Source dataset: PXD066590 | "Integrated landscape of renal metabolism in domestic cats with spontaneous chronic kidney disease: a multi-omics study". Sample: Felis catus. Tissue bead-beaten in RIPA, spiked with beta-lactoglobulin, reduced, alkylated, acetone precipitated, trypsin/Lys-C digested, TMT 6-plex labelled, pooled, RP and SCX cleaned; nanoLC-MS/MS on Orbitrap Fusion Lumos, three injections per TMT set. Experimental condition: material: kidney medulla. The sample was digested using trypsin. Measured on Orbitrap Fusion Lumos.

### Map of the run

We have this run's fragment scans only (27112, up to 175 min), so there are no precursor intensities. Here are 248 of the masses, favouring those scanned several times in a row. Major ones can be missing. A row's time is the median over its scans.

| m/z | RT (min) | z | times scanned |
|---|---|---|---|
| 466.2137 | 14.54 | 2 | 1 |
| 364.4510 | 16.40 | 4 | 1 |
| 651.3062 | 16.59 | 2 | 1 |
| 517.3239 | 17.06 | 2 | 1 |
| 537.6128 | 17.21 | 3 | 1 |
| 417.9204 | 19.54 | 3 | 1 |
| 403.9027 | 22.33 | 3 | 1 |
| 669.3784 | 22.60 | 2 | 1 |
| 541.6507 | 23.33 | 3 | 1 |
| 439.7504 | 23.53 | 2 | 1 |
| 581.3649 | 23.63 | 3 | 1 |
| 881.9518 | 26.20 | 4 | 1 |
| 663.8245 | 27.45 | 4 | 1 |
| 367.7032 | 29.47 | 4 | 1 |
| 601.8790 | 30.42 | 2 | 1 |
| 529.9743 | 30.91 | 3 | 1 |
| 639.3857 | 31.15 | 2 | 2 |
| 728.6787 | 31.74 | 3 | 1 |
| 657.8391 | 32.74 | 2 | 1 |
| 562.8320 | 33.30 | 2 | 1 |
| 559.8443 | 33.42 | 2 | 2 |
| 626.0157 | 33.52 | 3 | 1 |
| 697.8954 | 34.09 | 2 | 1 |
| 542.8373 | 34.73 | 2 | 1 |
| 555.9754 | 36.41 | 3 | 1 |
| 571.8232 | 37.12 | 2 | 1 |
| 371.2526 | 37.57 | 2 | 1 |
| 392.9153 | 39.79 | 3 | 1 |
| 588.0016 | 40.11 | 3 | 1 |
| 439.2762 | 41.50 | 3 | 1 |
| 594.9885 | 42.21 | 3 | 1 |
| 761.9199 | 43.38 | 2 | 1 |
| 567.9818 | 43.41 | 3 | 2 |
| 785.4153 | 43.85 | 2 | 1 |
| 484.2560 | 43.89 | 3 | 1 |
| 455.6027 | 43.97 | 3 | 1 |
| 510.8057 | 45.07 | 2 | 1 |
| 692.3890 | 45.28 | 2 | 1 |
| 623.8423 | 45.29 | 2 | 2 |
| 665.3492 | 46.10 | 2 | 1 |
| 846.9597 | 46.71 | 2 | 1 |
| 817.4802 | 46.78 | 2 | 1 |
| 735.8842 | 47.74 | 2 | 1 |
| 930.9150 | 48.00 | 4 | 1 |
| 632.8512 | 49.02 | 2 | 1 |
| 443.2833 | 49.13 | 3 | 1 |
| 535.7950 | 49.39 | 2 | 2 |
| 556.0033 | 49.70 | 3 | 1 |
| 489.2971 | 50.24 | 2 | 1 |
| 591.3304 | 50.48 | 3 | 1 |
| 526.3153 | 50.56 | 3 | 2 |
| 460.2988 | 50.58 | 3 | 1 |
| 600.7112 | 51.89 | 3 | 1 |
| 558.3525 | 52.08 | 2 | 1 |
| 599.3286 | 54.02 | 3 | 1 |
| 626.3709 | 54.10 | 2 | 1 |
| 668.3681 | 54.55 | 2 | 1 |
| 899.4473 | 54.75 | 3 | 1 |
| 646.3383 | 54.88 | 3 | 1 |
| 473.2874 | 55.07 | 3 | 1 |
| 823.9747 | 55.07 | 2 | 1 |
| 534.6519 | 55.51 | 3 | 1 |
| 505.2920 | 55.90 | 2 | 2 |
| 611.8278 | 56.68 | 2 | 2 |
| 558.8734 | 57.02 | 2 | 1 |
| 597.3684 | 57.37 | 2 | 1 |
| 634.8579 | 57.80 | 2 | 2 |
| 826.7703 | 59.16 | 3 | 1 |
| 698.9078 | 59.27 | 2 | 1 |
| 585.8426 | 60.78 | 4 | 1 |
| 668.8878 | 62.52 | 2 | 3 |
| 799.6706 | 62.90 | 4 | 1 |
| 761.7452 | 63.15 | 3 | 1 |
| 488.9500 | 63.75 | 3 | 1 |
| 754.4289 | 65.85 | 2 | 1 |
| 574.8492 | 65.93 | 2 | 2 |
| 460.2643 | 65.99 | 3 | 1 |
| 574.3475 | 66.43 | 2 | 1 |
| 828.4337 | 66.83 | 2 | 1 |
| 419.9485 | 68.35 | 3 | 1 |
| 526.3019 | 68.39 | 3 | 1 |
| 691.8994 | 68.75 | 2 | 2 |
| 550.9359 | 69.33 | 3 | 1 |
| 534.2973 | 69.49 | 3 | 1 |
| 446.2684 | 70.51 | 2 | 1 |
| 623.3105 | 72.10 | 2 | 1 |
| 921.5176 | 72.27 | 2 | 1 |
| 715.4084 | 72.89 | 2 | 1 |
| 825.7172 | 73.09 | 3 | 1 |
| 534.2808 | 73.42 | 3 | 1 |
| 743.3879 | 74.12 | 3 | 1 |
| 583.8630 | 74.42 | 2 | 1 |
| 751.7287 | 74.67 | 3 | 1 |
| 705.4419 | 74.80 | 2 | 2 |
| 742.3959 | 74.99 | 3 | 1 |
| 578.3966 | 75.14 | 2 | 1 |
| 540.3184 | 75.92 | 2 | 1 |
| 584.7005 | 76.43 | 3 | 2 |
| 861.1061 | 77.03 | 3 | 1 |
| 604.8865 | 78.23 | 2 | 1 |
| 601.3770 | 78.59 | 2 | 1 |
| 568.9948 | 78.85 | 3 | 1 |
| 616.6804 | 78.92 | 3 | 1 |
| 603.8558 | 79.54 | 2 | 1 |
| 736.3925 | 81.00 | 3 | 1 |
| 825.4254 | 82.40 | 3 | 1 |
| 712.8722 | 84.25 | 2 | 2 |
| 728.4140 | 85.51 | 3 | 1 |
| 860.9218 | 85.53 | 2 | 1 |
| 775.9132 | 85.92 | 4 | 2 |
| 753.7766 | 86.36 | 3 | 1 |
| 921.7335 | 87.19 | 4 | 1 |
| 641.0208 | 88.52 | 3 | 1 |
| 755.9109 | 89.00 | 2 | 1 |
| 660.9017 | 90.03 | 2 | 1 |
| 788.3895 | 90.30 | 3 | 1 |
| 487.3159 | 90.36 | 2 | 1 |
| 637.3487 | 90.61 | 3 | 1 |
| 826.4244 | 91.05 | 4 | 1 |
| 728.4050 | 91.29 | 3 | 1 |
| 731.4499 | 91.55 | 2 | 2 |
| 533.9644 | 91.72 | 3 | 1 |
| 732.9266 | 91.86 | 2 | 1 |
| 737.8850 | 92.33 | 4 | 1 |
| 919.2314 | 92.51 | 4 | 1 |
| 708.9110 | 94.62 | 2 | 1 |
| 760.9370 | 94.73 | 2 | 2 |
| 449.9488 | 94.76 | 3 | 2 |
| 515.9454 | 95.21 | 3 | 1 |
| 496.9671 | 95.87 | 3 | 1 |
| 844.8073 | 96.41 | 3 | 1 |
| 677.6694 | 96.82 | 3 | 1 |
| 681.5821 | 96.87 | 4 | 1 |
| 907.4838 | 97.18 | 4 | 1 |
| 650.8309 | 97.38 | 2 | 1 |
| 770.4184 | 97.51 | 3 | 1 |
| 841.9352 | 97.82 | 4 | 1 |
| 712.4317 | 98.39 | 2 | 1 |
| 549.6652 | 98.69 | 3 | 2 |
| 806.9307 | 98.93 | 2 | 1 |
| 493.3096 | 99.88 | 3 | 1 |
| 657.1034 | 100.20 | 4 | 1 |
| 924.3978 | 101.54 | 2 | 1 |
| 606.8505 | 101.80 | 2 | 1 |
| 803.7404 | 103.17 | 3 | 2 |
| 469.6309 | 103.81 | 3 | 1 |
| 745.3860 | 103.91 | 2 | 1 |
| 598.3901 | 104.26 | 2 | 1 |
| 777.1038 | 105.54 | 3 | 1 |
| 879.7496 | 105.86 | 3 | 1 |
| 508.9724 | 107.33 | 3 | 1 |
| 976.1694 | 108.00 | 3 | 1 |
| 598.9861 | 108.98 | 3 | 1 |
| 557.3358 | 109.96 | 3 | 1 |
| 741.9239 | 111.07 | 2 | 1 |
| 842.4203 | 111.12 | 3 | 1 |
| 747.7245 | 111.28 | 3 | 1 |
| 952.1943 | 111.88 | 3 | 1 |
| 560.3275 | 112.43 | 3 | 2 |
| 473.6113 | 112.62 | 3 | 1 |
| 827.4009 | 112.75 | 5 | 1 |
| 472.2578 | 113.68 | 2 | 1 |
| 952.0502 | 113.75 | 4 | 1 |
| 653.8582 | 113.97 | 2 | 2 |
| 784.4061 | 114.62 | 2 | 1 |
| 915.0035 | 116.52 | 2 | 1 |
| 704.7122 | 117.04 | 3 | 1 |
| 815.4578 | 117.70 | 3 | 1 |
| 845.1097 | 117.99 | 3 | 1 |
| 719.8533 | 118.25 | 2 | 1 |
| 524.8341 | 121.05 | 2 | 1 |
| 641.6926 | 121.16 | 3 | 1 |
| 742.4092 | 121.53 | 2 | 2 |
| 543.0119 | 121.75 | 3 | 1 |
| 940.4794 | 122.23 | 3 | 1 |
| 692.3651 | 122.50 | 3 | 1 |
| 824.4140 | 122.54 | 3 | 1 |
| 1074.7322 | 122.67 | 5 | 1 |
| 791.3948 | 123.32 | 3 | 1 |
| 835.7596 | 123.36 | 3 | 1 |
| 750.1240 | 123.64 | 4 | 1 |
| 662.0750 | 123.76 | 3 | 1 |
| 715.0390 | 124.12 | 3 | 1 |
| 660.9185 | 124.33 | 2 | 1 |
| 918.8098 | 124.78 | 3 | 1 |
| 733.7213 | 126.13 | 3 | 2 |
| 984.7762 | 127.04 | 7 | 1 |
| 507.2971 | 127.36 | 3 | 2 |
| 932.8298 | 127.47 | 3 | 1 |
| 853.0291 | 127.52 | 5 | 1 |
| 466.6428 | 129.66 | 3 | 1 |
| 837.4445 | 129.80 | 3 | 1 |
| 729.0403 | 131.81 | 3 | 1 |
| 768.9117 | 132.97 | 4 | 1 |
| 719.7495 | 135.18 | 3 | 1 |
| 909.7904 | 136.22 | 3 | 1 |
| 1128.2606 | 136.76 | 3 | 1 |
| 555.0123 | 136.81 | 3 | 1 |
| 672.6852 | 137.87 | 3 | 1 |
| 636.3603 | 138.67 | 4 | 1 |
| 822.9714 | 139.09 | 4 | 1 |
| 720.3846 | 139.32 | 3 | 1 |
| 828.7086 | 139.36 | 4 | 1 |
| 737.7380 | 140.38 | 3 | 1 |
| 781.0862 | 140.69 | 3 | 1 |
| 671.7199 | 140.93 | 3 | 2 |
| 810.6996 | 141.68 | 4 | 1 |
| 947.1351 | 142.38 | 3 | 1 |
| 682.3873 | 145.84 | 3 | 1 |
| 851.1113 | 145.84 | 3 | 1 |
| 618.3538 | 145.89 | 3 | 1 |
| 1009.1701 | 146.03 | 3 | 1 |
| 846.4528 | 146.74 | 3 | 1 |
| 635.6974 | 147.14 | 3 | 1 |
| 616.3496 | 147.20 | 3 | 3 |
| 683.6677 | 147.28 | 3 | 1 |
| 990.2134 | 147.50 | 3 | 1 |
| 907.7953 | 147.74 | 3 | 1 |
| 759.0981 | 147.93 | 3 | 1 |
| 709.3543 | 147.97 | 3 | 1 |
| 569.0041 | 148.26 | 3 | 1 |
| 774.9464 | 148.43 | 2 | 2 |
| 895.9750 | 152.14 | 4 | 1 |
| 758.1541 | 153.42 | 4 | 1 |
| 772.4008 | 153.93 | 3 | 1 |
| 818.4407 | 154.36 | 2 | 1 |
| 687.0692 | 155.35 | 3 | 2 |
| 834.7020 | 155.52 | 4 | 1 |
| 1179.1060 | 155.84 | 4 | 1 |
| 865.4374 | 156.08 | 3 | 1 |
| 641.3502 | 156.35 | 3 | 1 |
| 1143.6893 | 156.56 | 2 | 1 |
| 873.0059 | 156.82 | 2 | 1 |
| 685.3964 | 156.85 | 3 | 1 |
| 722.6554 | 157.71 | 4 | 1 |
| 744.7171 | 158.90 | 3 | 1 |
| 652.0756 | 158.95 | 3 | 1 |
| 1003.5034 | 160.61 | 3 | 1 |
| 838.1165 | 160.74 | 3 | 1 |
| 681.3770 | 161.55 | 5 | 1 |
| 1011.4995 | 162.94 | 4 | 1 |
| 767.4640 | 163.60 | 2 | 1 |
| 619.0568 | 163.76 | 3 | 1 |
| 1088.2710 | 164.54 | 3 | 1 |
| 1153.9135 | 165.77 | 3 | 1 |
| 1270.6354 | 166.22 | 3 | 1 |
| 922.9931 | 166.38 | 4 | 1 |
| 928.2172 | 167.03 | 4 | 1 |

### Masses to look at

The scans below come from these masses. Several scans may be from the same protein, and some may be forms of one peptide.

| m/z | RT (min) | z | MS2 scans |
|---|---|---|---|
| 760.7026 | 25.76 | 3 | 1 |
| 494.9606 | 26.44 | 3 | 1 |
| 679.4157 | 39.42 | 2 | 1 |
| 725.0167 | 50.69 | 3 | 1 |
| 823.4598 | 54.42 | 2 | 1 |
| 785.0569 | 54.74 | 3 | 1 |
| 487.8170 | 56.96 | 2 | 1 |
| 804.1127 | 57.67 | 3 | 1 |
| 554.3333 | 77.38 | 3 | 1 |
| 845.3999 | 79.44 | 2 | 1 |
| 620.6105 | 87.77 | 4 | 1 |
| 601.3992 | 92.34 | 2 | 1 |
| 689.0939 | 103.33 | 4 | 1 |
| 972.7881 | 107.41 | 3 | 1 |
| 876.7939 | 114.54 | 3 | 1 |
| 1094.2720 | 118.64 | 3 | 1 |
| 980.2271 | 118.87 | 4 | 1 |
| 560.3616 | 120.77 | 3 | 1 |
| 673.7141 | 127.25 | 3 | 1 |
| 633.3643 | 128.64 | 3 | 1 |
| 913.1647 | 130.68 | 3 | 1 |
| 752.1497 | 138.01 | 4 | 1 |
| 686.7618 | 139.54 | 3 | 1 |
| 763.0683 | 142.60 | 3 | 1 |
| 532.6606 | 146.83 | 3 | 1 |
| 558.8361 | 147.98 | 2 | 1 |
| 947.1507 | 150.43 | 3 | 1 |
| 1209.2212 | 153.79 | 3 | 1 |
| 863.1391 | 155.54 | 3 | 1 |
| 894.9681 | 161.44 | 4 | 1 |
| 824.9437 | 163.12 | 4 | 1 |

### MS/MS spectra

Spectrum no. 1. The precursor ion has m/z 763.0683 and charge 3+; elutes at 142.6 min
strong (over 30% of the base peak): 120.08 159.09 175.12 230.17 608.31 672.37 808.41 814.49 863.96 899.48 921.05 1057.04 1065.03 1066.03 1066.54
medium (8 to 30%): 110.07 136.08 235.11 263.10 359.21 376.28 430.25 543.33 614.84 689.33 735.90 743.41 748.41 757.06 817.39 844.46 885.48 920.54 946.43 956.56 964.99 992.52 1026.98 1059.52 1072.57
Candidate: (+229.16)-EALEATLDRLEQAGAWER - confident, 99%
Source protein: Methyltransferase domain-containing protein (A0ABI7XY32)
Matched peaks: 175.12 (y1 +R), 689.33 (y6), 817.39 (y7 +Q), 946.43 (y8 +E), 1059.52 (y9 +L), 608.31 (y10(2+) +R), 808.41 (y14(2+)), 964.99 (y17(2+) +ALE), 359.21 (b1 +(+229.16)-E), 430.25 (b2 +A), 543.33 (b3 +L), 672.37 (b4 +E), 743.41 (b5 +A), 844.46 (b6 +T), 1072.57 (b8 +LD), 614.84 (b9(2+) +R), 735.90 (b11(2+) +LE), 863.96 (b14(2+) +QAG), 899.48 (b15(2+) +A), 992.52 (b16(2+) +W), 1057.04 (b17(2+) +E), 757.06 (prec-H2O(3+)), 159.09 (imm W), 230.17 (whole tag)

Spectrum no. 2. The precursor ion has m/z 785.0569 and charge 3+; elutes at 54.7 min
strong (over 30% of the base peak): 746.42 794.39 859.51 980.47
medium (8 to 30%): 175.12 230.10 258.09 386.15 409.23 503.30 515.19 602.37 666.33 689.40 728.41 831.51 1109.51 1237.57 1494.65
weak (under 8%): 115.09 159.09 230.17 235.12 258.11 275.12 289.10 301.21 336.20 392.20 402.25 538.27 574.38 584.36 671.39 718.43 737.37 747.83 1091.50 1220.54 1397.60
Candidate: (+229.16)-ATTVSGIPC(+57.02)QEWGAQEPHR - confident, 99%
Source protein: Plasminogen (PLG, A0ABI7ZLQ3)
Matched peaks: 175.12 (y1 +R), 409.23 (y3 +PH), 538.27 (y4 +E), 666.33 (y5 +Q), 737.37 (y6 +A), 794.39 (y7 +G), 980.47 (y8 +W), 1109.51 (y9 +E), 1237.57 (y10 +Q), 1397.60 (y11 +C(+57.02)), 1494.65 (y12 +P), 747.83 (y12(2+)), 301.21 (b1 +(+229.16)-A), 402.25 (b2 +T), 503.30 (b3 +T), 602.37 (b4 +V), 689.40 (b5 +S), 746.42 (b6 +G), 859.51 (b7 +I), 392.20 (y3-NH3), 1091.50 (y9-H2O), 1220.54 (y10-NH3), 584.36 (b4-H2O), 671.39 (b5-H2O), 728.41 (b6-H2O), 574.38 (a4), 718.43 (a6), 831.51 (a7), 230.10 (int(PC(+57.02)-CO)), 235.12 (int(PH)), 258.09 (int(PC(+57.02))), 258.11 (int(QE)), 289.10 (int(C(+57.02)Q)), 386.15 (int(PC(+57.02)Q)), 515.19 (int(PC(+57.02)QE)), 159.09 (imm W), 230.17 (whole tag)

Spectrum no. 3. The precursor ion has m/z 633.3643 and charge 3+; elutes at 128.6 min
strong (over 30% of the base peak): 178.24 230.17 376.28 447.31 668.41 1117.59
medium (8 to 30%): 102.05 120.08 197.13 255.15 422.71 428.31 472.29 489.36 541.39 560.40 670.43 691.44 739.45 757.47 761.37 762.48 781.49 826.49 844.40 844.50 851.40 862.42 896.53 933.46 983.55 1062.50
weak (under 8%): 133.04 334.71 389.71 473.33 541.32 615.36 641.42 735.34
Candidate: (+229.16)-VVLESSASDIPVLSPR - confident, 99%
Source protein: Utrophin (UTRN, A0ABI7X2K6)
Matched peaks: 472.29 (y4), 668.41 (y6 +PV), 334.71 (y6(2+)), 781.49 (y7 +I), 896.53 (y8 +D), 983.55 (y9 +S), 428.31 (b2 +(+229.16)-VV), 541.39 (b3 +L), 670.43 (b4 +E), 757.47 (b5 +S), 844.50 (b6 +S), 1117.59 (b9 +ASD), 255.15 (y2-NH3), 739.45 (b5-H2O), 826.49 (b6-H2O), 197.13 (int(PV)), 102.05 (imm E), 230.17 (whole tag)

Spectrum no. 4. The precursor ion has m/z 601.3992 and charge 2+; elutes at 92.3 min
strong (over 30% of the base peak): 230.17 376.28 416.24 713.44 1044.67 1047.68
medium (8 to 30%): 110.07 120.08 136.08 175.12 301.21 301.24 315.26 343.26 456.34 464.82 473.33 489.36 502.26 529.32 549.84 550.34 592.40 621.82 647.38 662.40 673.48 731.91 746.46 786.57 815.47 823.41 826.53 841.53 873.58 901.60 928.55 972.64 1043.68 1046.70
Candidate: (+229.16)-ADIALLK(+229.16) - likely, 65% or (+229.16)-ADIALIK(+229.16) - unlikely, 30%
Source protein: Plasminogen (PLG, A0ABI7ZLQ3)
Matched peaks (top candidate): 376.28 (y1 +K(+229.16)), 489.36 (y2 +L), 673.48 (y4 +AL), 786.57 (y5 +I), 901.60 (y6 +D), 301.21 (b1 +(+229.16)-A), 416.24 (b2 +D), 529.32 (b3 +I), 713.44 (b5 +AL), 826.53 (b6 +L), 592.40 (prec-H2O(2+)), 230.17 (whole tag)

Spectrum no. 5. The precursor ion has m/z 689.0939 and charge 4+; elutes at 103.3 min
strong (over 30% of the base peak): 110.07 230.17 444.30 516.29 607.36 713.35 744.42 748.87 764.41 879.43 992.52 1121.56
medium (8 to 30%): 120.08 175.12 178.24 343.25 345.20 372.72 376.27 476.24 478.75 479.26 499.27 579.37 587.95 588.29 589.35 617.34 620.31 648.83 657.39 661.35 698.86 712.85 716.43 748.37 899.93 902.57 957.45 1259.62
Candidate: (+229.16)-ITYHPDGPEGQAHEIDFTPPFR - confident, 99%
Source protein: Lysine--tRNA ligase (KARS1, A0ABI7W7T6)
Matched peaks: 175.12 (y1 +R), 516.29 (y4 +PPF), 617.34 (y5 +T), 764.41 (y6 +F), 879.43 (y7 +D), 992.52 (y8 +I), 1121.56 (y9 +E), 343.25 (b1 +(+229.16)-I), 444.30 (b2 +T), 607.36 (b3 +Y), 744.42 (b4 +H), 372.72 (b4(2+)), 478.75 (b6(2+) +PD), 620.31 (b9(2+) +GPE), 648.83 (b10(2+) +G), 712.85 (b11(2+) +Q), 748.37 (b12(2+) +A), 587.95 (b14(3+) +HE), 499.27 (y4-NH3), 748.87 (y13-H2O(2+)), 589.35 (b3-H2O), 579.37 (a3), 716.43 (a4), 110.07 (imm H), 120.08 (imm F), 230.17 (whole tag), 588.29 (b14(3+) 13C), 713.35 (b11(2+) 13C)

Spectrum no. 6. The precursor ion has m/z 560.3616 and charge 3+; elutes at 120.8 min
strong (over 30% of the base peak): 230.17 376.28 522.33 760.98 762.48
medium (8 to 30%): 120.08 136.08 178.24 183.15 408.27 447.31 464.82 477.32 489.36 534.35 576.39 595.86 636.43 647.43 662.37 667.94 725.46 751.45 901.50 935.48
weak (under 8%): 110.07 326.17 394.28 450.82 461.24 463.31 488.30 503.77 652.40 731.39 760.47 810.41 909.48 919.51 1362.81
Candidate: (+229.16)-DK(+229.16)LLDFIK(+229.16) - confident, 99%
Source protein: Protein disulfide-isomerase (P4HB, A0ABI7YP54)
Matched peaks: 376.28 (y1 +K(+229.16)), 489.36 (y2 +I), 636.43 (y3 +F), 751.45 (y4 +D), 667.94 (y7(2+) +K(+229.16)LL), 408.27 (b3(2+) +(+229.16)-DK(+229.16)L), 464.82 (b4(2+) +L), 522.33 (b5(2+) +D), 595.86 (b6(2+) +F), 652.40 (b7(2+) +I), 120.08 (imm F), 230.17 (whole tag)
Looks chimeric with: (+229.16)-TLM(+15.99)ALGSLAVTK(+229.16) (3+), giving 477.32 (y2), 576.39 (y3), 647.43 (y4), 662.37 (b4), 919.51 (b7)

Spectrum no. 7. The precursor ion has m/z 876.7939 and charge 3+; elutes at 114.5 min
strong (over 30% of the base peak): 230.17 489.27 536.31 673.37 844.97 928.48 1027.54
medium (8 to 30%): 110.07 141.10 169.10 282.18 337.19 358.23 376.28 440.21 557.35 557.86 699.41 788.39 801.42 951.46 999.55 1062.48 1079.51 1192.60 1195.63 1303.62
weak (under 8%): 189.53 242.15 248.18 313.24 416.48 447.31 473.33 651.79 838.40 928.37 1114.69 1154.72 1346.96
Candidate: (+229.16)-QMPIGGDVPALQLQYDHC(+57.02)K(+229.16) - confident, 99%
Source protein: Utrophin (UTRN, A0ABI7X2K6)
Matched peaks: 376.28 (y1 +K(+229.16)), 536.31 (y2 +C(+57.02)), 673.37 (y3 +H), 337.19 (y3(2+)), 788.39 (y4 +D), 951.46 (y5 +Y), 1079.51 (y6 +Q), 1192.60 (y7 +L), 801.42 (y11(2+)), 358.23 (b1 +(+229.16)-Q), 489.27 (b2 +M), 699.41 (b4 +PI), 928.48 (b7 +GGD), 1027.54 (b8 +V), 1195.63 (b10 +PA), 1062.48 (y6-NH3), 1303.62 (y8-NH3), 999.55 (a8), 141.10 (int(PA-CO)), 169.10 (int(PA)), 242.15 (int(LQ)), 282.18 (int(PAL)), 440.21 (int(PIGGD)), 110.07 (imm H), 230.17 (whole tag)

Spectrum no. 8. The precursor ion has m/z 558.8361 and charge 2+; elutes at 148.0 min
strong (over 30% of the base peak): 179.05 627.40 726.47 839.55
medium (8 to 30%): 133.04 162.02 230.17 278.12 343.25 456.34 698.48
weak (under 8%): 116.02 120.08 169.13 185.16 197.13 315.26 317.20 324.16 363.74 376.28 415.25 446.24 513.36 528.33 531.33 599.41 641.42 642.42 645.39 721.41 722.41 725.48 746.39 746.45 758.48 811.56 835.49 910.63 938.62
Candidate: unknown

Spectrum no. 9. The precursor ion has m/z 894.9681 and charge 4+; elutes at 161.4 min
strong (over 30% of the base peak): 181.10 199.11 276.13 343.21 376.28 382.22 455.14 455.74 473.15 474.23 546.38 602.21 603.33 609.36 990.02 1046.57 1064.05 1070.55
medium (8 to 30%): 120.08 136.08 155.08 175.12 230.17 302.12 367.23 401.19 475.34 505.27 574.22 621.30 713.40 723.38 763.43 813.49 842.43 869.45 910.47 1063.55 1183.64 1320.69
Candidate: (+229.16)-HLEPGM(+15.99)VLTVEPGIYFIDHLLDEALADPAR - probable, 90%
Source protein: Xaa-Pro dipeptidase (PEPD, A0ABI7X468)
Matched peaks: 175.12 (y1 +R), 343.21 (y3 +PA), 713.40 (y7), 842.43 (y8 +E), 1070.55 (y10 +LD), 1183.64 (y11 +L), 1320.69 (y12 +H), 1063.55 (y19(2+)), 367.23 (b1 +(+229.16)-H), 609.36 (b3 +LE), 763.43 (b5 +PG), 382.22 (b5(2+)), 910.47 (b6 +M(+15.99)), 455.74 (b6(2+)), 505.27 (b7(2+) +V), 603.33 (b9-H2O(2+)), 155.08 (int(PG)), 302.12 (int(PGM(+15.99))), 401.19 (int(PGM(+15.99)V)), 120.08 (imm F), 136.08 (imm Y), 230.17 (whole tag)

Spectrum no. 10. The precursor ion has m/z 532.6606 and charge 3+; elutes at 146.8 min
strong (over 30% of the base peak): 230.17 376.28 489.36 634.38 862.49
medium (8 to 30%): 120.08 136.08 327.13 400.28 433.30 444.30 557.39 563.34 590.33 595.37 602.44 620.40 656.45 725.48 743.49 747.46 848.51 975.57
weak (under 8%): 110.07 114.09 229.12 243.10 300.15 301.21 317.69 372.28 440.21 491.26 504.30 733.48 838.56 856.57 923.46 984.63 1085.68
Candidate: (+229.16)-AVYAIDLMLK(+229.16) as its M+1 isotope - confident, 99%
Source protein: Tubulin--tyrosine ligase-like protein 12 SET-like domain-containing protein (TTLL12, A0ABI7ZRJ5)
Matched peaks: 376.28 (y1 +K(+229.16)), 489.36 (y2 +L), 620.40 (y3 +M), 733.48 (y4 +L), 848.51 (y5 +D), 301.21 (b1 +(+229.16)-A), 400.28 (b2 +V), 563.34 (b3 +Y), 634.38 (b4 +A), 747.46 (b5 +I), 862.49 (b6 +D), 975.57 (b7 +L), 372.28 (a2), 229.12 (int(ID)), 300.15 (int(AID)), 136.08 (imm Y), 230.17 (whole tag)

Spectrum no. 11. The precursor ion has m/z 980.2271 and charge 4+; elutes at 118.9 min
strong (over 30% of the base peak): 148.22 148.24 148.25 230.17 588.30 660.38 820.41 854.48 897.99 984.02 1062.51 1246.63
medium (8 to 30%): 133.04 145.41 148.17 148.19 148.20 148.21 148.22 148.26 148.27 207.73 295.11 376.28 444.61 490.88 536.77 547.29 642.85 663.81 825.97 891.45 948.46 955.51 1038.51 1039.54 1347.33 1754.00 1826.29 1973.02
Candidate: (+229.16)-STELC(+57.02)AGNLAGGTDSC(+57.02)QGDSGGPLVC(+57.02)FEK(+229.16)DK(+229.16) - probable, 90%
Source protein: Plasminogen (PLG, A0ABI7ZLQ3)
Matched peaks: 376.28 (y1 +K(+229.16)), 642.85 (y6(2+)), 825.97 (y10(2+)), 854.48 (y11(2+) +G), 897.99 (y12(2+) +S), 955.51 (y13(2+) +D), 984.02 (y14(2+) +G), 547.29 (b3 +(+229.16)-STE), 660.38 (b4 +L), 820.41 (b5 +C(+57.02)), 891.45 (b6 +A), 948.46 (b7 +G), 1062.51 (b8 +N), 1246.63 (b10 +LA), 1039.54 (y15-NH3(2+)), 133.04 (imm C(cam)), 230.17 (whole tag)

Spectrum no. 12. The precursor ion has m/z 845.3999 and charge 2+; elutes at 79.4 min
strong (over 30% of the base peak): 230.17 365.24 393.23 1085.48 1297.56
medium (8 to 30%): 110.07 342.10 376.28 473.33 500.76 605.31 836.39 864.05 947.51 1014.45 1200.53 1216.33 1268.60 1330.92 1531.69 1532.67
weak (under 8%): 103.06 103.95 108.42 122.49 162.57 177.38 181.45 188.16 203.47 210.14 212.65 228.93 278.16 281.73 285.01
Candidate: (+229.16)-YPDAGLTMNYC(+57.02)R - probable, 90%
Source protein: Plasminogen (PLG, A0ABI7ZLQ3)
Matched peaks: 1014.45 (y8), 1085.48 (y9 +A), 1200.53 (y10 +D), 1297.56 (y11 +P), 393.23 (b1 +(+229.16)-Y), 605.31 (b3 +PD), 947.51 (b7), 365.24 (a1), 836.39 (prec-H2O(2+)), 230.17 (whole tag)

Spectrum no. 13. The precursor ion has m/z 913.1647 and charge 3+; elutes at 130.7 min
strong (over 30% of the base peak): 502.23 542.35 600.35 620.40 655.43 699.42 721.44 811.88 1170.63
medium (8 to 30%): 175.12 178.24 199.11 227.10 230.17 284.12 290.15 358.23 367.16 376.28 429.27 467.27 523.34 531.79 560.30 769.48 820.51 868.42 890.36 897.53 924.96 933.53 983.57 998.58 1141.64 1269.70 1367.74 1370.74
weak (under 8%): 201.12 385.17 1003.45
Candidate: (+229.16)-QALLNQTGDVTPEGTYVTPFK(+229.16) - confident, 99%
Source protein: Acyl-coenzyme A oxidase (ACOX3, A0ABI7Z2U2)
Matched peaks: 376.28 (y1 +K(+229.16)), 523.34 (y2 +F), 620.40 (y3 +P), 721.44 (y4 +T), 820.51 (y5 +V), 983.57 (y6 +Y), 1141.64 (y8 +GT), 1367.74 (y10 +PE), 358.23 (b1 +(+229.16)-Q), 429.27 (b2 +A), 542.35 (b3 +L), 655.43 (b4 +L), 769.48 (b5 +N), 897.53 (b6 +Q), 998.58 (b7 +T), 1170.63 (b9 +GD), 1269.70 (b10 +V), 1370.74 (b11 +T), 199.11 (int(TP)), 201.12 (int(VT)), 227.10 (int(PE)), 284.12 (int(PEG)), 385.17 (int(TPEG)), 230.17 (whole tag)
Looks chimeric with: (+229.16)-LQEVPHEGPMC(+57.02)DLLWSDPDDR (3+), giving 175.12 (y1), 290.15 (y2), 502.23 (y4), 600.35 (b3), 699.42 (b4), 890.36 (y7), 933.53 (b6), 1003.45 (y8)

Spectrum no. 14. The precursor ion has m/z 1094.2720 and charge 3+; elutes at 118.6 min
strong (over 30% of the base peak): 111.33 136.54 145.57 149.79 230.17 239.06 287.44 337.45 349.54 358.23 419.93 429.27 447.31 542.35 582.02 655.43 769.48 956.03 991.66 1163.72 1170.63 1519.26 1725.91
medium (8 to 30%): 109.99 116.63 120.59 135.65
Against scan 13, the neutral mass is about 543.32 Da heavier. Shared peaks include that scan's b1, b2, b3, b4, b5 and b9. Shifted by that mass: that scan's y3 to 1163.72 (y6 here).
Candidate: (+229.16)-QALLNQTGDVTPEGTYVTPFK(+229.16)DAK(+229.16) - probable, 90%
Source protein: Acyl-coenzyme A oxidase (ACOX3, A0ABI7Z2U2)
Matched peaks: 447.31 (y2 +AK(+229.16)), 1163.72 (y6), 956.03 (y13(2+)), 358.23 (b1 +(+229.16)-Q), 429.27 (b2 +A), 542.35 (b3 +L), 655.43 (b4 +L), 769.48 (b5 +N), 1170.63 (b9), 230.17 (whole tag)

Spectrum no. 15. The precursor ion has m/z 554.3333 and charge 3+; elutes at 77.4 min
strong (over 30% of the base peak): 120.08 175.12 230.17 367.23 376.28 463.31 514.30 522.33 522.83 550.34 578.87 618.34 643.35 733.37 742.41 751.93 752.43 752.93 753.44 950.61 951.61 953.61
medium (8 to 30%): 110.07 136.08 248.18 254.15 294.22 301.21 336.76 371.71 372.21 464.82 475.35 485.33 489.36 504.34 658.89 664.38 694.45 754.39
Candidate: (+229.16)-K(+229.16)ILDDIC(+57.02)VAR - confident, 99%
Source protein: Lysine--tRNA ligase (KARS1, A0ABI7W7T6)
Matched peaks: 175.12 (y1 +R), 618.34 (y5), 733.37 (y6 +D), 294.22 (b1(2+) +(+229.16)-K(+229.16)), 464.82 (b4(2+) +ILD), 522.33 (b5(2+) +D), 578.87 (b6(2+) +I), 658.89 (b7(2+) +C(+57.02)), 230.17 (whole tag), 522.83 (b5(2+) 13C)

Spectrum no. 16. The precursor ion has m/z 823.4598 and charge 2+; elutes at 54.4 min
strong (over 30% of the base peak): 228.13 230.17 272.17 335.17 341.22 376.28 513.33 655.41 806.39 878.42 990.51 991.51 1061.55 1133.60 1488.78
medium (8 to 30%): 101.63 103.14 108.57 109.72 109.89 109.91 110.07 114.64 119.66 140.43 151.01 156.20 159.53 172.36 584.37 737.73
Candidate: (+229.16)-GNFEEALAAHK(+229.16) as its M+1 isotope - confident, 99%
Source protein: Protein disulfide-isomerase (P4HB, A0ABI7YP54)
Matched peaks: 376.28 (y1 +K(+229.16)), 513.33 (y2 +H), 584.37 (y3 +A), 655.41 (y4 +A), 806.39 (b5), 990.51 (b7 +AL), 1061.55 (b8 +A), 110.07 (imm H), 230.17 (whole tag), 991.51 (b7 13C)

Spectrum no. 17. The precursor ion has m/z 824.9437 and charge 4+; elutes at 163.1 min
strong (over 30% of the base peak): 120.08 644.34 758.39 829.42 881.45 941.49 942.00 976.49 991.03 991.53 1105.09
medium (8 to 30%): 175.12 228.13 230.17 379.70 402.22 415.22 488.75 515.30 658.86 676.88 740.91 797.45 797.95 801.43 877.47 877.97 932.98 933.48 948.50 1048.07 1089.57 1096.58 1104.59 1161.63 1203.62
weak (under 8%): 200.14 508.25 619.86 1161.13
Candidate: (+229.16)-GDLENAFLNLVQC(+57.02)IQNK(+229.16)PLYFADR - confident, 99%
Source protein: Annexin (ANXA2, A0ABI8A2I2)
Matched peaks: 175.12 (y1 +R), 508.25 (y4 +FAD), 881.45 (y7 +PLY), 619.86 (y8(2+) +K(+229.16)), 676.88 (y9(2+) +N), 740.91 (y10(2+) +Q), 797.45 (y11(2+) +I), 877.47 (y12(2+) +C(+57.02)), 941.49 (y13(2+) +Q), 991.03 (y14(2+) +V), 1104.59 (y16(2+) +NL), 1161.13 (y17(2+) +L), 402.22 (b2 +(+229.16)-GD), 515.30 (b3 +L), 644.34 (b4 +E), 758.39 (b5 +N), 829.42 (b6 +A), 976.49 (b7 +F), 1089.57 (b8 +L), 1203.62 (b9 +N), 932.98 (y13-NH3(2+)), 801.43 (a6), 948.50 (a7), 200.14 (int(LN-CO)), 228.13 (int(LN)), 120.08 (imm F), 230.17 (whole tag), 797.95 (y11(2+) 13C), 877.97 (y12(2+) 13C), 933.48 (y13-NH3(2+) 13C), 942.00 (y13(2+) 13C), 991.53 (y14(2+) 13C), 1105.09 (y16(2+) 13C), 1161.63 (y17(2+) 13C)

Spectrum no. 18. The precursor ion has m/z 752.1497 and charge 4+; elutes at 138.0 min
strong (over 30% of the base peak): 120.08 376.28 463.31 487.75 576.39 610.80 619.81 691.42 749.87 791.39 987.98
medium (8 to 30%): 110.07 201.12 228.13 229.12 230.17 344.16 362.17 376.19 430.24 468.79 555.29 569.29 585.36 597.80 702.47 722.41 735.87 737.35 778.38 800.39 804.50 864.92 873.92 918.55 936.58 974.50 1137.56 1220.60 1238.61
Candidate: (+229.16)-NLQHHDYTPYTFLDLNLDLSK(+229.16) - confident, 99%
Source protein: NADH dehydrogenase [ubiquinone] flavoprotein 3, mitochondrial (NDUFV3, A0ABI7ZLT0)
Matched peaks: 376.28 (y1 +K(+229.16)), 463.31 (y2 +S), 576.39 (y3 +L), 691.42 (y4 +D), 804.50 (y5 +L), 918.55 (y6 +N), 585.36 (b3 +(+229.16)-NLQ), 722.41 (b4 +H), 430.24 (b5(2+) +H), 974.50 (b6 +D), 487.75 (b6(2+)), 1137.56 (b7 +Y), 569.29 (b7(2+)), 1238.61 (b8 +T), 619.81 (b8(2+)), 749.87 (b10(2+) +PY), 800.39 (b11(2+) +T), 873.92 (b12(2+) +F), 987.98 (b14(2+) +LD), 1220.60 (b8-H2O), 610.80 (b8-H2O(2+)), 791.39 (b11-H2O(2+)), 864.92 (b12-H2O(2+)), 201.12 (int(LS)), 228.13 (int(LN)), 229.12 (int(LD)), 344.16 (int(YTP-H2O)), 362.17 (int(YTP)), 376.19 (int(FLD)), 737.35 (int(PYTFLD)), 110.07 (imm H), 120.08 (imm F), 230.17 (whole tag)

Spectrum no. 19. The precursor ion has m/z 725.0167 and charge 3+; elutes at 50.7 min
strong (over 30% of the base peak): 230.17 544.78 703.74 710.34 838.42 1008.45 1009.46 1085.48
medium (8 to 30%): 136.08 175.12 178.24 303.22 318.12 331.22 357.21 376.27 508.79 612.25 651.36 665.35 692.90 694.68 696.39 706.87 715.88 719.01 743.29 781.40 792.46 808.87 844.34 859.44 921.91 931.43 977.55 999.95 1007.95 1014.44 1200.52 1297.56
Relative to scan 12, this peptide measures about 483.24 Da heavier. Recurring here: that scan's y8, y9, y10 and y11.
Candidate: (+229.16)-TPERYPDAGLTMNYC(+57.02)R - confident, 99%
Source protein: Plasminogen (PLG, A0ABI7ZLQ3)
Matched peaks: 175.12 (y1 +R), 612.25 (y4 +NYC(+57.02)), 743.29 (y5 +M), 844.34 (y6 +T), 1014.44 (y8 +GL), 1085.48 (y9 +A), 1200.52 (y10 +D), 1297.56 (y11 +P), 808.87 (y13(2+) +RY), 921.91 (y15(2+) +PE), 331.22 (b1 +(+229.16)-T), 357.21 (b4(2+) +PER), 544.78 (b7(2+) +YPD), 665.35 (b10(2+) +AGL), 715.88 (b11(2+) +T), 781.40 (b12(2+) +M), 838.42 (b13(2+) +N), 999.95 (b15(2+) +YC(+57.02)), 318.12 (y2-NH3), 696.39 (b4-NH3), 859.44 (b5-NH3), 706.87 (b11-H2O(2+)), 303.22 (a1), 719.01 (prec-H2O(3+)), 136.08 (imm Y), 230.17 (whole tag)

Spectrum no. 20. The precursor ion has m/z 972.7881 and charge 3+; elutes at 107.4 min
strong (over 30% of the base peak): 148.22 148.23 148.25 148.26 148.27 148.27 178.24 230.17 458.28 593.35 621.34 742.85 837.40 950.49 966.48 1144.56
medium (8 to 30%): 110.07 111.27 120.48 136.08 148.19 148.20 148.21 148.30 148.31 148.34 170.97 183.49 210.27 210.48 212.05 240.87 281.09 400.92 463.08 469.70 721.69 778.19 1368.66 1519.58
Candidate: (+229.16)-VEYPTM(+15.99)YSTDPENGHLFNC(+57.02)IQR - probable, 90%
Source protein: Microsomal glutathione S-transferase 3 (MGST3, A0ABI7W1S3)
Matched peaks: 837.40 (y6), 950.49 (y7 +L), 1144.56 (y9 +GH), 742.85 (y12(2+) +PEN), 458.28 (b2 +(+229.16)-VE), 621.34 (b3 +Y), 966.48 (b6 +PTM(+15.99)), 1368.66 (b10-CH4SO), 593.35 (a3), 110.07 (imm H), 136.08 (imm Y), 230.17 (whole tag)

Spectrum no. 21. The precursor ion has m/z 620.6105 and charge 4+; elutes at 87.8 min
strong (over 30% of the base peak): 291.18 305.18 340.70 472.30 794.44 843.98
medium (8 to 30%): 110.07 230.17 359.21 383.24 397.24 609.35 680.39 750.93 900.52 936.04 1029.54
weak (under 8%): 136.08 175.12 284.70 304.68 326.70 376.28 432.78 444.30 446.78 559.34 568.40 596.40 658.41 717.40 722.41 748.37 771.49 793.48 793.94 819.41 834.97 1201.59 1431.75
Candidate: (+229.16)-EIHALVSGGK(+229.16)PLASWTAQR - confident, 99%
Source protein: Acyl-coenzyme A oxidase (ACOX3, A0ABI7Z2U2)
Matched peaks: 175.12 (y1 +R), 748.37 (y6), 819.41 (y7 +A), 1029.54 (y9 +PL), 722.41 (y11(2+) +GK(+229.16)), 750.93 (y12(2+) +G), 794.44 (y13(2+) +S), 843.98 (y14(2+) +V), 900.52 (y15(2+) +L), 936.04 (y16(2+) +A), 359.21 (b1 +(+229.16)-E), 472.30 (b2 +I), 609.35 (b3 +H), 305.18 (b3(2+)), 680.39 (b4 +A), 340.70 (b4(2+)), 793.48 (b5 +L), 397.24 (b5(2+)), 446.78 (b6(2+) +V), 834.97 (y14-H2O(2+)), 444.30 (a2), 559.34 (int(SGGK(+229.16))), 568.40 (int(K(+229.16)PL)), 110.07 (imm H), 230.17 (whole tag)

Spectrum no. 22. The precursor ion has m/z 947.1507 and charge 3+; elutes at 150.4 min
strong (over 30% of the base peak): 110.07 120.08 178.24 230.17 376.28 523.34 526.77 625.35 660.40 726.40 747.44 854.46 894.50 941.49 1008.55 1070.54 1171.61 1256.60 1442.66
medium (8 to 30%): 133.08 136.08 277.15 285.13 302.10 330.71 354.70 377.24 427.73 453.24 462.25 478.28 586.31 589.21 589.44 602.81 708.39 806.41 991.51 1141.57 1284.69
Candidate: (+229.16)-FTFTQSEADADILYNFSHFK(+229.16) - confident, 99%
Source protein: Tubulin--tyrosine ligase-like protein 12 SET-like domain-containing protein (TTLL12, A0ABI7ZRJ5)
Matched peaks: 376.28 (y1 +K(+229.16)), 523.34 (y2 +F), 660.40 (y3 +H), 330.71 (y3(2+)), 747.44 (y4 +S), 894.50 (y5 +F), 1008.55 (y6 +N), 1171.61 (y7 +Y), 586.31 (y7(2+)), 1284.69 (y8 +L), 377.24 (b1 +(+229.16)-F), 478.28 (b2 +T), 625.35 (b3 +F), 726.40 (b4 +T), 854.46 (b5 +Q), 941.49 (b6 +S), 1070.54 (b7 +E), 1141.57 (b8 +A), 1256.60 (b9 +D), 1442.66 (b11 +AD), 991.51 (y6-NH3), 708.39 (b4-H2O), 277.15 (int(LY)), 285.13 (int(HF)), 302.10 (int(DAD)), 110.07 (imm H), 120.08 (imm F), 136.08 (imm Y), 230.17 (whole tag)

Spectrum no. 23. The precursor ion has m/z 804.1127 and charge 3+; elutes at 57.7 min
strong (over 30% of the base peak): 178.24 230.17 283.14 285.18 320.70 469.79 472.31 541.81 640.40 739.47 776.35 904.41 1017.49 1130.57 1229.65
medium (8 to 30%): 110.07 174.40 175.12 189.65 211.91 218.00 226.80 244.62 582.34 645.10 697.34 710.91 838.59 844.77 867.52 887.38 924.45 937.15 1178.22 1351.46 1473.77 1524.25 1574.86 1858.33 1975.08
Candidate: K(+229.16)NPAVQAGSVVLLQGGEETQR - likely, 70% or (+229.16)-KNPAVQAGSVVLLQGGEETQR - unlikely, 25%
Source protein: Xaa-Pro dipeptidase (PEPD, A0ABI7X468)
Matched peaks (top candidate): 175.12 (y1 +R), 776.35 (y7), 904.41 (y8 +Q), 1017.49 (y9 +L), 1130.57 (y10 +L), 1229.65 (y11 +V), 472.31 (b2 +K(+229.16)N), 285.18 (b3(2+) +P), 640.40 (b4 +A), 320.70 (b4(2+)), 739.47 (b5 +V), 867.52 (b6 +Q), 469.79 (b7(2+) +A), 541.81 (b9(2+) +GS), 887.38 (y8-NH3), 582.34 (b10-H2O(2+)), 283.14 (int(NPA)), 230.17 (whole tag)

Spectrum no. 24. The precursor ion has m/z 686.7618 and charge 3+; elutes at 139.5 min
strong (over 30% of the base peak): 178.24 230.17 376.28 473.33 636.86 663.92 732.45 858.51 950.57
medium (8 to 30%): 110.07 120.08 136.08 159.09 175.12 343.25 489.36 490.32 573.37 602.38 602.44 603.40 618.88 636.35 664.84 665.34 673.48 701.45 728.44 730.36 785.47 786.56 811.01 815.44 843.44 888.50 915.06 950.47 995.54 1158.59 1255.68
Candidate: (+229.16)-LFLEPTRADIALLK(+229.16) - confident, 99%
Source protein: Plasminogen (PLG, A0ABI7ZLQ3)
Matched peaks: 376.28 (y1 +K(+229.16)), 489.36 (y2 +L), 602.44 (y3 +L), 673.48 (y4 +A), 786.56 (y5 +I), 663.92 (y10(2+)), 728.44 (y11(2+) +E), 858.51 (y13(2+) +FL), 343.25 (b1 +(+229.16)-L), 490.32 (b2 +F), 603.40 (b3 +L), 732.45 (b4 +E), 636.86 (b9(2+)), 785.47 (b12(2+) +IAL), 1255.68 (b9-NH3), 120.08 (imm F), 230.17 (whole tag)

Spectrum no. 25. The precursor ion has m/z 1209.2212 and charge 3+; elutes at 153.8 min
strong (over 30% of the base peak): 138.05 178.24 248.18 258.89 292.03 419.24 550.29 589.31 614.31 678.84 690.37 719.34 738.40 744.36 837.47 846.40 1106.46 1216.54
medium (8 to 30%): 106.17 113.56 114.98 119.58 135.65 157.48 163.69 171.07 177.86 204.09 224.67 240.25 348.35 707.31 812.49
Candidate: (+229.16)-LEHEVFDAGEMFGIMQVEEVEEESEGEAAR - probable, 90%
Source protein: Tubulin--tyrosine ligase-like protein 12 SET-like domain-containing protein (TTLL12, A0ABI7ZRJ5)
Matched peaks: 719.34 (y7), 1106.46 (y10 +EEE), 738.40 (b4), 837.47 (b5 +V), 419.24 (b5(2+)), 550.29 (b7(2+) +FD), 614.31 (b9(2+) +AG), 678.84 (b10(2+) +E), 744.36 (b11(2+) +M), 846.40 (b13(2+) +FG)

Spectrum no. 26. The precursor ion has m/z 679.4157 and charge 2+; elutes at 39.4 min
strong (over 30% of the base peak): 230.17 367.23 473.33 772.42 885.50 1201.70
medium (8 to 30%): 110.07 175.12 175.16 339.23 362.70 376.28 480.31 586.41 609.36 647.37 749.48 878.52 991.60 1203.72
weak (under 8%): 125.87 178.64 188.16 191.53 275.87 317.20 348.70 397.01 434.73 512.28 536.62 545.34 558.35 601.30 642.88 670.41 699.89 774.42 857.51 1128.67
Candidate: (+229.16)-HLEYLPK(+229.16) - confident, 99%
Source protein: Acyl-coenzyme A oxidase (ACOX3, A0ABI7Z2U2)
Matched peaks: 376.28 (y1 +K(+229.16)), 473.33 (y2 +P), 586.41 (y3 +L), 749.48 (y4 +Y), 878.52 (y5 +E), 991.60 (y6 +L), 367.23 (b1 +(+229.16)-H), 480.31 (b2 +L), 609.36 (b3 +E), 772.42 (b4 +Y), 885.50 (b5 +L), 339.23 (a1), 857.51 (a5), 670.41 (prec-H2O(2+)), 110.07 (imm H), 230.17 (whole tag)

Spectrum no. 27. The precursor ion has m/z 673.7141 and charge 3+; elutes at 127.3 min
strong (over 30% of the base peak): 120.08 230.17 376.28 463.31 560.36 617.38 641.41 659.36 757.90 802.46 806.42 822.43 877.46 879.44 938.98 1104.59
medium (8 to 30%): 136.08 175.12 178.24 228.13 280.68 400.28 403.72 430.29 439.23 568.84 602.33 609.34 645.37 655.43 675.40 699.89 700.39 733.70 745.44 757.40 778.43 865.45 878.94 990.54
Candidate: (+229.16)-SDAVGFALNLGQGPSK(+229.16) - confident, 99%
Source protein: Galectin (LGALS2, A0ABI7ZHP8)
Matched peaks: 376.28 (y1 +K(+229.16)), 463.31 (y2 +S), 560.36 (y3 +P), 280.68 (y3(2+)), 617.38 (y4 +G), 745.44 (y5 +Q), 802.46 (y6 +G), 602.33 (b4), 659.36 (b5 +G), 806.42 (b6 +F), 877.46 (b7 +A), 990.54 (b8 +L), 1104.59 (b9 +N), 700.39 (y12-H2O(2+)), 778.43 (a6), 228.13 (int(LN)), 120.08 (imm F), 230.17 (whole tag)

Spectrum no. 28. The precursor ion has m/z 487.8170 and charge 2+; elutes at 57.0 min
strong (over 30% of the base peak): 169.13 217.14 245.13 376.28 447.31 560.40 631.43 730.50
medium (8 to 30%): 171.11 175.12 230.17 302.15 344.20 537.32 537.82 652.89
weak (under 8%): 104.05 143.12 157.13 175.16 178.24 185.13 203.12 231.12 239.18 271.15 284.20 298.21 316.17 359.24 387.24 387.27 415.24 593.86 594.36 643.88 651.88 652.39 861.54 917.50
Candidate: LMVALAK(+229.16) - confident, 99%
Source protein: Annexin (ANXA2, A0ABI8A2I2)
Matched peaks: 376.28 (y1 +K(+229.16)), 447.31 (y2 +A), 560.40 (y3 +L), 631.43 (y4 +A), 730.50 (y5 +V), 861.54 (y6 +M), 245.13 (b2 +LM), 344.20 (b3 +V), 415.24 (b4 +A), 217.14 (a2), 387.24 (a4), 143.12 (int(VA-CO)), 157.13 (int(AL-CO)), 171.11 (int(VA)), 185.13 (int(AL)), 203.12 (int(MV-CO)), 231.12 (int(MV)), 284.20 (int(VAL)), 302.15 (int(MVA)), 104.05 (imm M), 230.17 (whole tag)

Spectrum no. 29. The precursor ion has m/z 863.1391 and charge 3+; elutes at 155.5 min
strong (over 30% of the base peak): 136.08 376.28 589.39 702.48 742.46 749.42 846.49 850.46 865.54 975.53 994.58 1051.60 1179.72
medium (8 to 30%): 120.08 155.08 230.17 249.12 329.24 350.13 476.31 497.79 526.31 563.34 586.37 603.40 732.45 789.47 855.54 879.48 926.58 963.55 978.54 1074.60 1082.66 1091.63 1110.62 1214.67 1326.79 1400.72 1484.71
Candidate: (+229.16)-VFLIYEGYEGLVEGGENIK(+229.16) - confident, 99%
Source protein: ATP-dependent 6-phosphofructokinase (PFKL, A0ABI7XWV2)
Matched peaks: 376.28 (y1 +K(+229.16)), 603.40 (y3 +NI), 732.45 (y4 +E), 789.47 (y5 +G), 846.49 (y6 +G), 975.53 (y7 +E), 1074.60 (y8 +V), 329.24 (b1 +(+229.16)-V), 476.31 (b2 +F), 589.39 (b3 +L), 702.48 (b4 +I), 865.54 (b5 +Y), 994.58 (b6 +E), 1051.60 (b7 +G), 1214.67 (b8 +Y), 1400.72 (b10 +EG), 350.13 (int(YEG)), 120.08 (imm F), 136.08 (imm Y), 230.17 (whole tag)

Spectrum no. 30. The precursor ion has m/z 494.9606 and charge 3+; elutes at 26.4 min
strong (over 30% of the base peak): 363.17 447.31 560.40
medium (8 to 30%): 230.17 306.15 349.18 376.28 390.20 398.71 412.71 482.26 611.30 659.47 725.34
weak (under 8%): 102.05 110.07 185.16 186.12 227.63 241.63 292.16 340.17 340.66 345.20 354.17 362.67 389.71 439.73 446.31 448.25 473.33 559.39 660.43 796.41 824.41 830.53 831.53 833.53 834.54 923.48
Candidate: (+229.16)-DHENVVIAK(+229.16) - confident, 99%
Source protein: Protein disulfide-isomerase (P4HB, A0ABI7YP54)
Matched peaks: 376.28 (y1 +K(+229.16)), 447.31 (y2 +A), 560.40 (y3 +I), 659.47 (y4 +V), 345.20 (b1 +(+229.16)-D), 482.26 (b2 +H), 241.63 (b2(2+)), 611.30 (b3 +E), 306.15 (b3(2+)), 725.34 (b4 +N), 363.17 (b4(2+)), 824.41 (b5 +V), 412.71 (b5(2+)), 923.48 (b6 +V), 354.17 (b4-H2O(2+)), 796.41 (a5), 102.05 (imm E), 110.07 (imm H), 230.17 (whole tag)

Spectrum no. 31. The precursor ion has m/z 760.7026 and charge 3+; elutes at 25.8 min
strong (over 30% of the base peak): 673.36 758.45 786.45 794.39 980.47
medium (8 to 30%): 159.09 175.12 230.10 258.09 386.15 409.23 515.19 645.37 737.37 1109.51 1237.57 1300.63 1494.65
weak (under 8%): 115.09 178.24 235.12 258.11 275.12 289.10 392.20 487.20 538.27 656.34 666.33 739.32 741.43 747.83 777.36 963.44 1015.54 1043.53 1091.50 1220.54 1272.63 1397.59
Compared with scan 2, the neutral mass is about 73.06 Da lighter. The peaks in common include that scan's y6, y7, y8, y9, y10, y11, y12 and y12(2+). Shifted by that mass: that scan's b6 to 673.36 (b7 here), b7 to 786.45 (b8 here).
Candidate: RATTVSGIPC(+57.02)QEWGAQEPHR - confident, 99%
Source protein: Plasminogen (PLG, A0ABI7ZLQ3)
Matched peaks: 175.12 (y1 +R), 409.23 (y3 +PH), 538.27 (y4 +E), 666.33 (y5 +Q), 737.37 (y6 +A), 794.39 (y7 +G), 980.47 (y8 +W), 1109.51 (y9 +E), 1237.57 (y10 +Q), 1397.59 (y11 +C(+57.02)), 1494.65 (y12 +P), 747.83 (y12(2+)), 673.36 (b7), 786.45 (b8 +I), 1043.53 (b10 +PC(+57.02)), 1300.63 (b12 +QE), 392.20 (y3-NH3), 777.36 (y7-NH3), 963.44 (y8-NH3), 1091.50 (y9-H2O), 1220.54 (y10-NH3), 739.32 (y12-NH3(2+)), 656.34 (b7-NH3), 645.37 (a7), 758.45 (a8), 1015.54 (a10), 1272.63 (a12), 230.10 (int(PC(+57.02)-CO)), 235.12 (int(PH)), 258.09 (int(PC(+57.02))), 258.11 (int(QE)), 289.10 (int(C(+57.02)Q)), 386.15 (int(PC(+57.02)Q)), 515.19 (int(PC(+57.02)QE)), 159.09 (imm W)

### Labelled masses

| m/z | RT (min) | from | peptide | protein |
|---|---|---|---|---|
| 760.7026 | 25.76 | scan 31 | RATTVSGIPC(+57.02)QEWGAQEPHR | PLG |
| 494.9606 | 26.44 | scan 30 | (+229.16)-DHENVVIAK(+229.16) | P4HB |
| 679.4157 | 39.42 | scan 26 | (+229.16)-HLEYLPK(+229.16) | ACOX3 |
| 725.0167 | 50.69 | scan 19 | (+229.16)-TPERYPDAGLTMNYC(+57.02)R | PLG |
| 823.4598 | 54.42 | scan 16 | (+229.16)-GNFEEALAAHK(+229.16) as its M+1 isotope | P4HB |
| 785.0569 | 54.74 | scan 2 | (+229.16)-ATTVSGIPC(+57.02)QEWGAQEPHR | PLG |
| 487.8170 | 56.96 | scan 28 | LMVALAK(+229.16) | ANXA2 |
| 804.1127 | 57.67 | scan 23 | K(+229.16)NPAVQAGSVVLLQGGEETQR (site uncertain) | PEPD |
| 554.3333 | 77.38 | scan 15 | (+229.16)-K(+229.16)ILDDIC(+57.02)VAR | KARS1 |
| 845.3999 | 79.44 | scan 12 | (+229.16)-YPDAGLTMNYC(+57.02)R | PLG |
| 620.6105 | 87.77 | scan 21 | (+229.16)-EIHALVSGGK(+229.16)PLASWTAQR | ACOX3 |
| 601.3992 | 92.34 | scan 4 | (+229.16)-ADIALLK(+229.16) (I or L uncertain) | PLG |
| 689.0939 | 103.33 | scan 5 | (+229.16)-ITYHPDGPEGQAHEIDFTPPFR | KARS1 |
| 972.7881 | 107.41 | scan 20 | (+229.16)-VEYPTM(+15.99)YSTDPENGHLFNC(+57.02)IQR | MGST3 |
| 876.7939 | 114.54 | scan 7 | (+229.16)-QMPIGGDVPALQLQYDHC(+57.02)K(+229.16) | UTRN |
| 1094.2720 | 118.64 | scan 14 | (+229.16)-QALLNQTGDVTPEGTYVTPFK(+229.16)DAK(+229.16) | ACOX3 |
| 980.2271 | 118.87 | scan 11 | (+229.16)-STELC(+57.02)AGNLAGGTDSC(+57.02)QGDSGGPLVC(+57.02)FEK(+229.16)DK(+229.16) | PLG |
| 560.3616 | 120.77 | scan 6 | (+229.16)-DK(+229.16)LLDFIK(+229.16) | P4HB |
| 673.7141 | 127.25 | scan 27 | (+229.16)-SDAVGFALNLGQGPSK(+229.16) | LGALS2 |
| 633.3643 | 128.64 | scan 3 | (+229.16)-VVLESSASDIPVLSPR | UTRN |
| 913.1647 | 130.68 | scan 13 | (+229.16)-QALLNQTGDVTPEGTYVTPFK(+229.16) | ACOX3 |
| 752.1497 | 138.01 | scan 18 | (+229.16)-NLQHHDYTPYTFLDLNLDLSK(+229.16) | NDUFV3 |
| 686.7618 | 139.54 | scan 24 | (+229.16)-LFLEPTRADIALLK(+229.16) | PLG |
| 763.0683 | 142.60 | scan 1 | (+229.16)-EALEATLDRLEQAGAWER | Methyltransferase domain-containing protein (A0ABI7XY32) |
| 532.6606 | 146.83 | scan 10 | (+229.16)-AVYAIDLMLK(+229.16) as its M+1 isotope | TTLL12 |
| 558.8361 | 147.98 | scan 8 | unlabelled | - |
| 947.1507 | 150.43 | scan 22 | (+229.16)-FTFTQSEADADILYNFSHFK(+229.16) | TTLL12 |
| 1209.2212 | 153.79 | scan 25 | (+229.16)-LEHEVFDAGEMFGIMQVEEVEEESEGEAAR | TTLL12 |
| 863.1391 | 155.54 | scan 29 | (+229.16)-VFLIYEGYEGLVEGGENIK(+229.16) | PFKL |
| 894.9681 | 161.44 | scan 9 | (+229.16)-HLEPGM(+15.99)VLTVEPGIYFIDHLLDEALADPAR | PEPD |
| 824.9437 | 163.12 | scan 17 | (+229.16)-GDLENAFLNLVQC(+57.02)IQNK(+229.16)PLYFADR | ANXA2 |

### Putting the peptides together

- Scans 2, 4, 11, 12, 19, 24 and 31: 7 peptides of Plasminogen (PLG, A0ABI7ZLQ3). These scans cover residues 414-429, 495-514, 659-672 and 743-773 of its 812 residues.
- Scans 3 and 7: 2 peptides of Utrophin (UTRN, A0ABI7X2K6). These scans cover residues 2210-2225 and 2589-2607 of its 3436 residues.
- Scans 5 and 15: 2 peptides of Lysine--tRNA ligase (KARS1, A0ABI7W7T6). These scans cover residues 399-420 and 449-458 of its 625 residues.
- Scans 6, 16 and 30: 3 peptides of Protein disulfide-isomerase (P4HB, A0ABI7YP54). These scans cover residues 34-44, 225-232 and 418-426 of its 510 residues.
- Scans 9 and 23: 2 peptides of Xaa-Pro dipeptidase (PEPD, A0ABI7X468). These scans cover residues 36-56 and 386-415 of its 477 residues.
- Scans 10, 22 and 25: 3 peptides of Tubulin--tyrosine ligase-like protein 12 SET-like domain-containing protein (TTLL12, A0ABI7ZRJ5). These scans cover residues 56-85, 324-343 and 580-589 of its 645 residues.
- Scans 13, 14, 21 and 26: 4 peptides of Acyl-coenzyme A oxidase (ACOX3, A0ABI7Z2U2). These scans cover residues 140-146, 271-294 and 399-417 of its 700 residues.
- Scans 17 and 28: 2 peptides of Annexin (ANXA2, A0ABI8A2I2). These scans cover residues 198-204 and 278-301 of its 367 residues.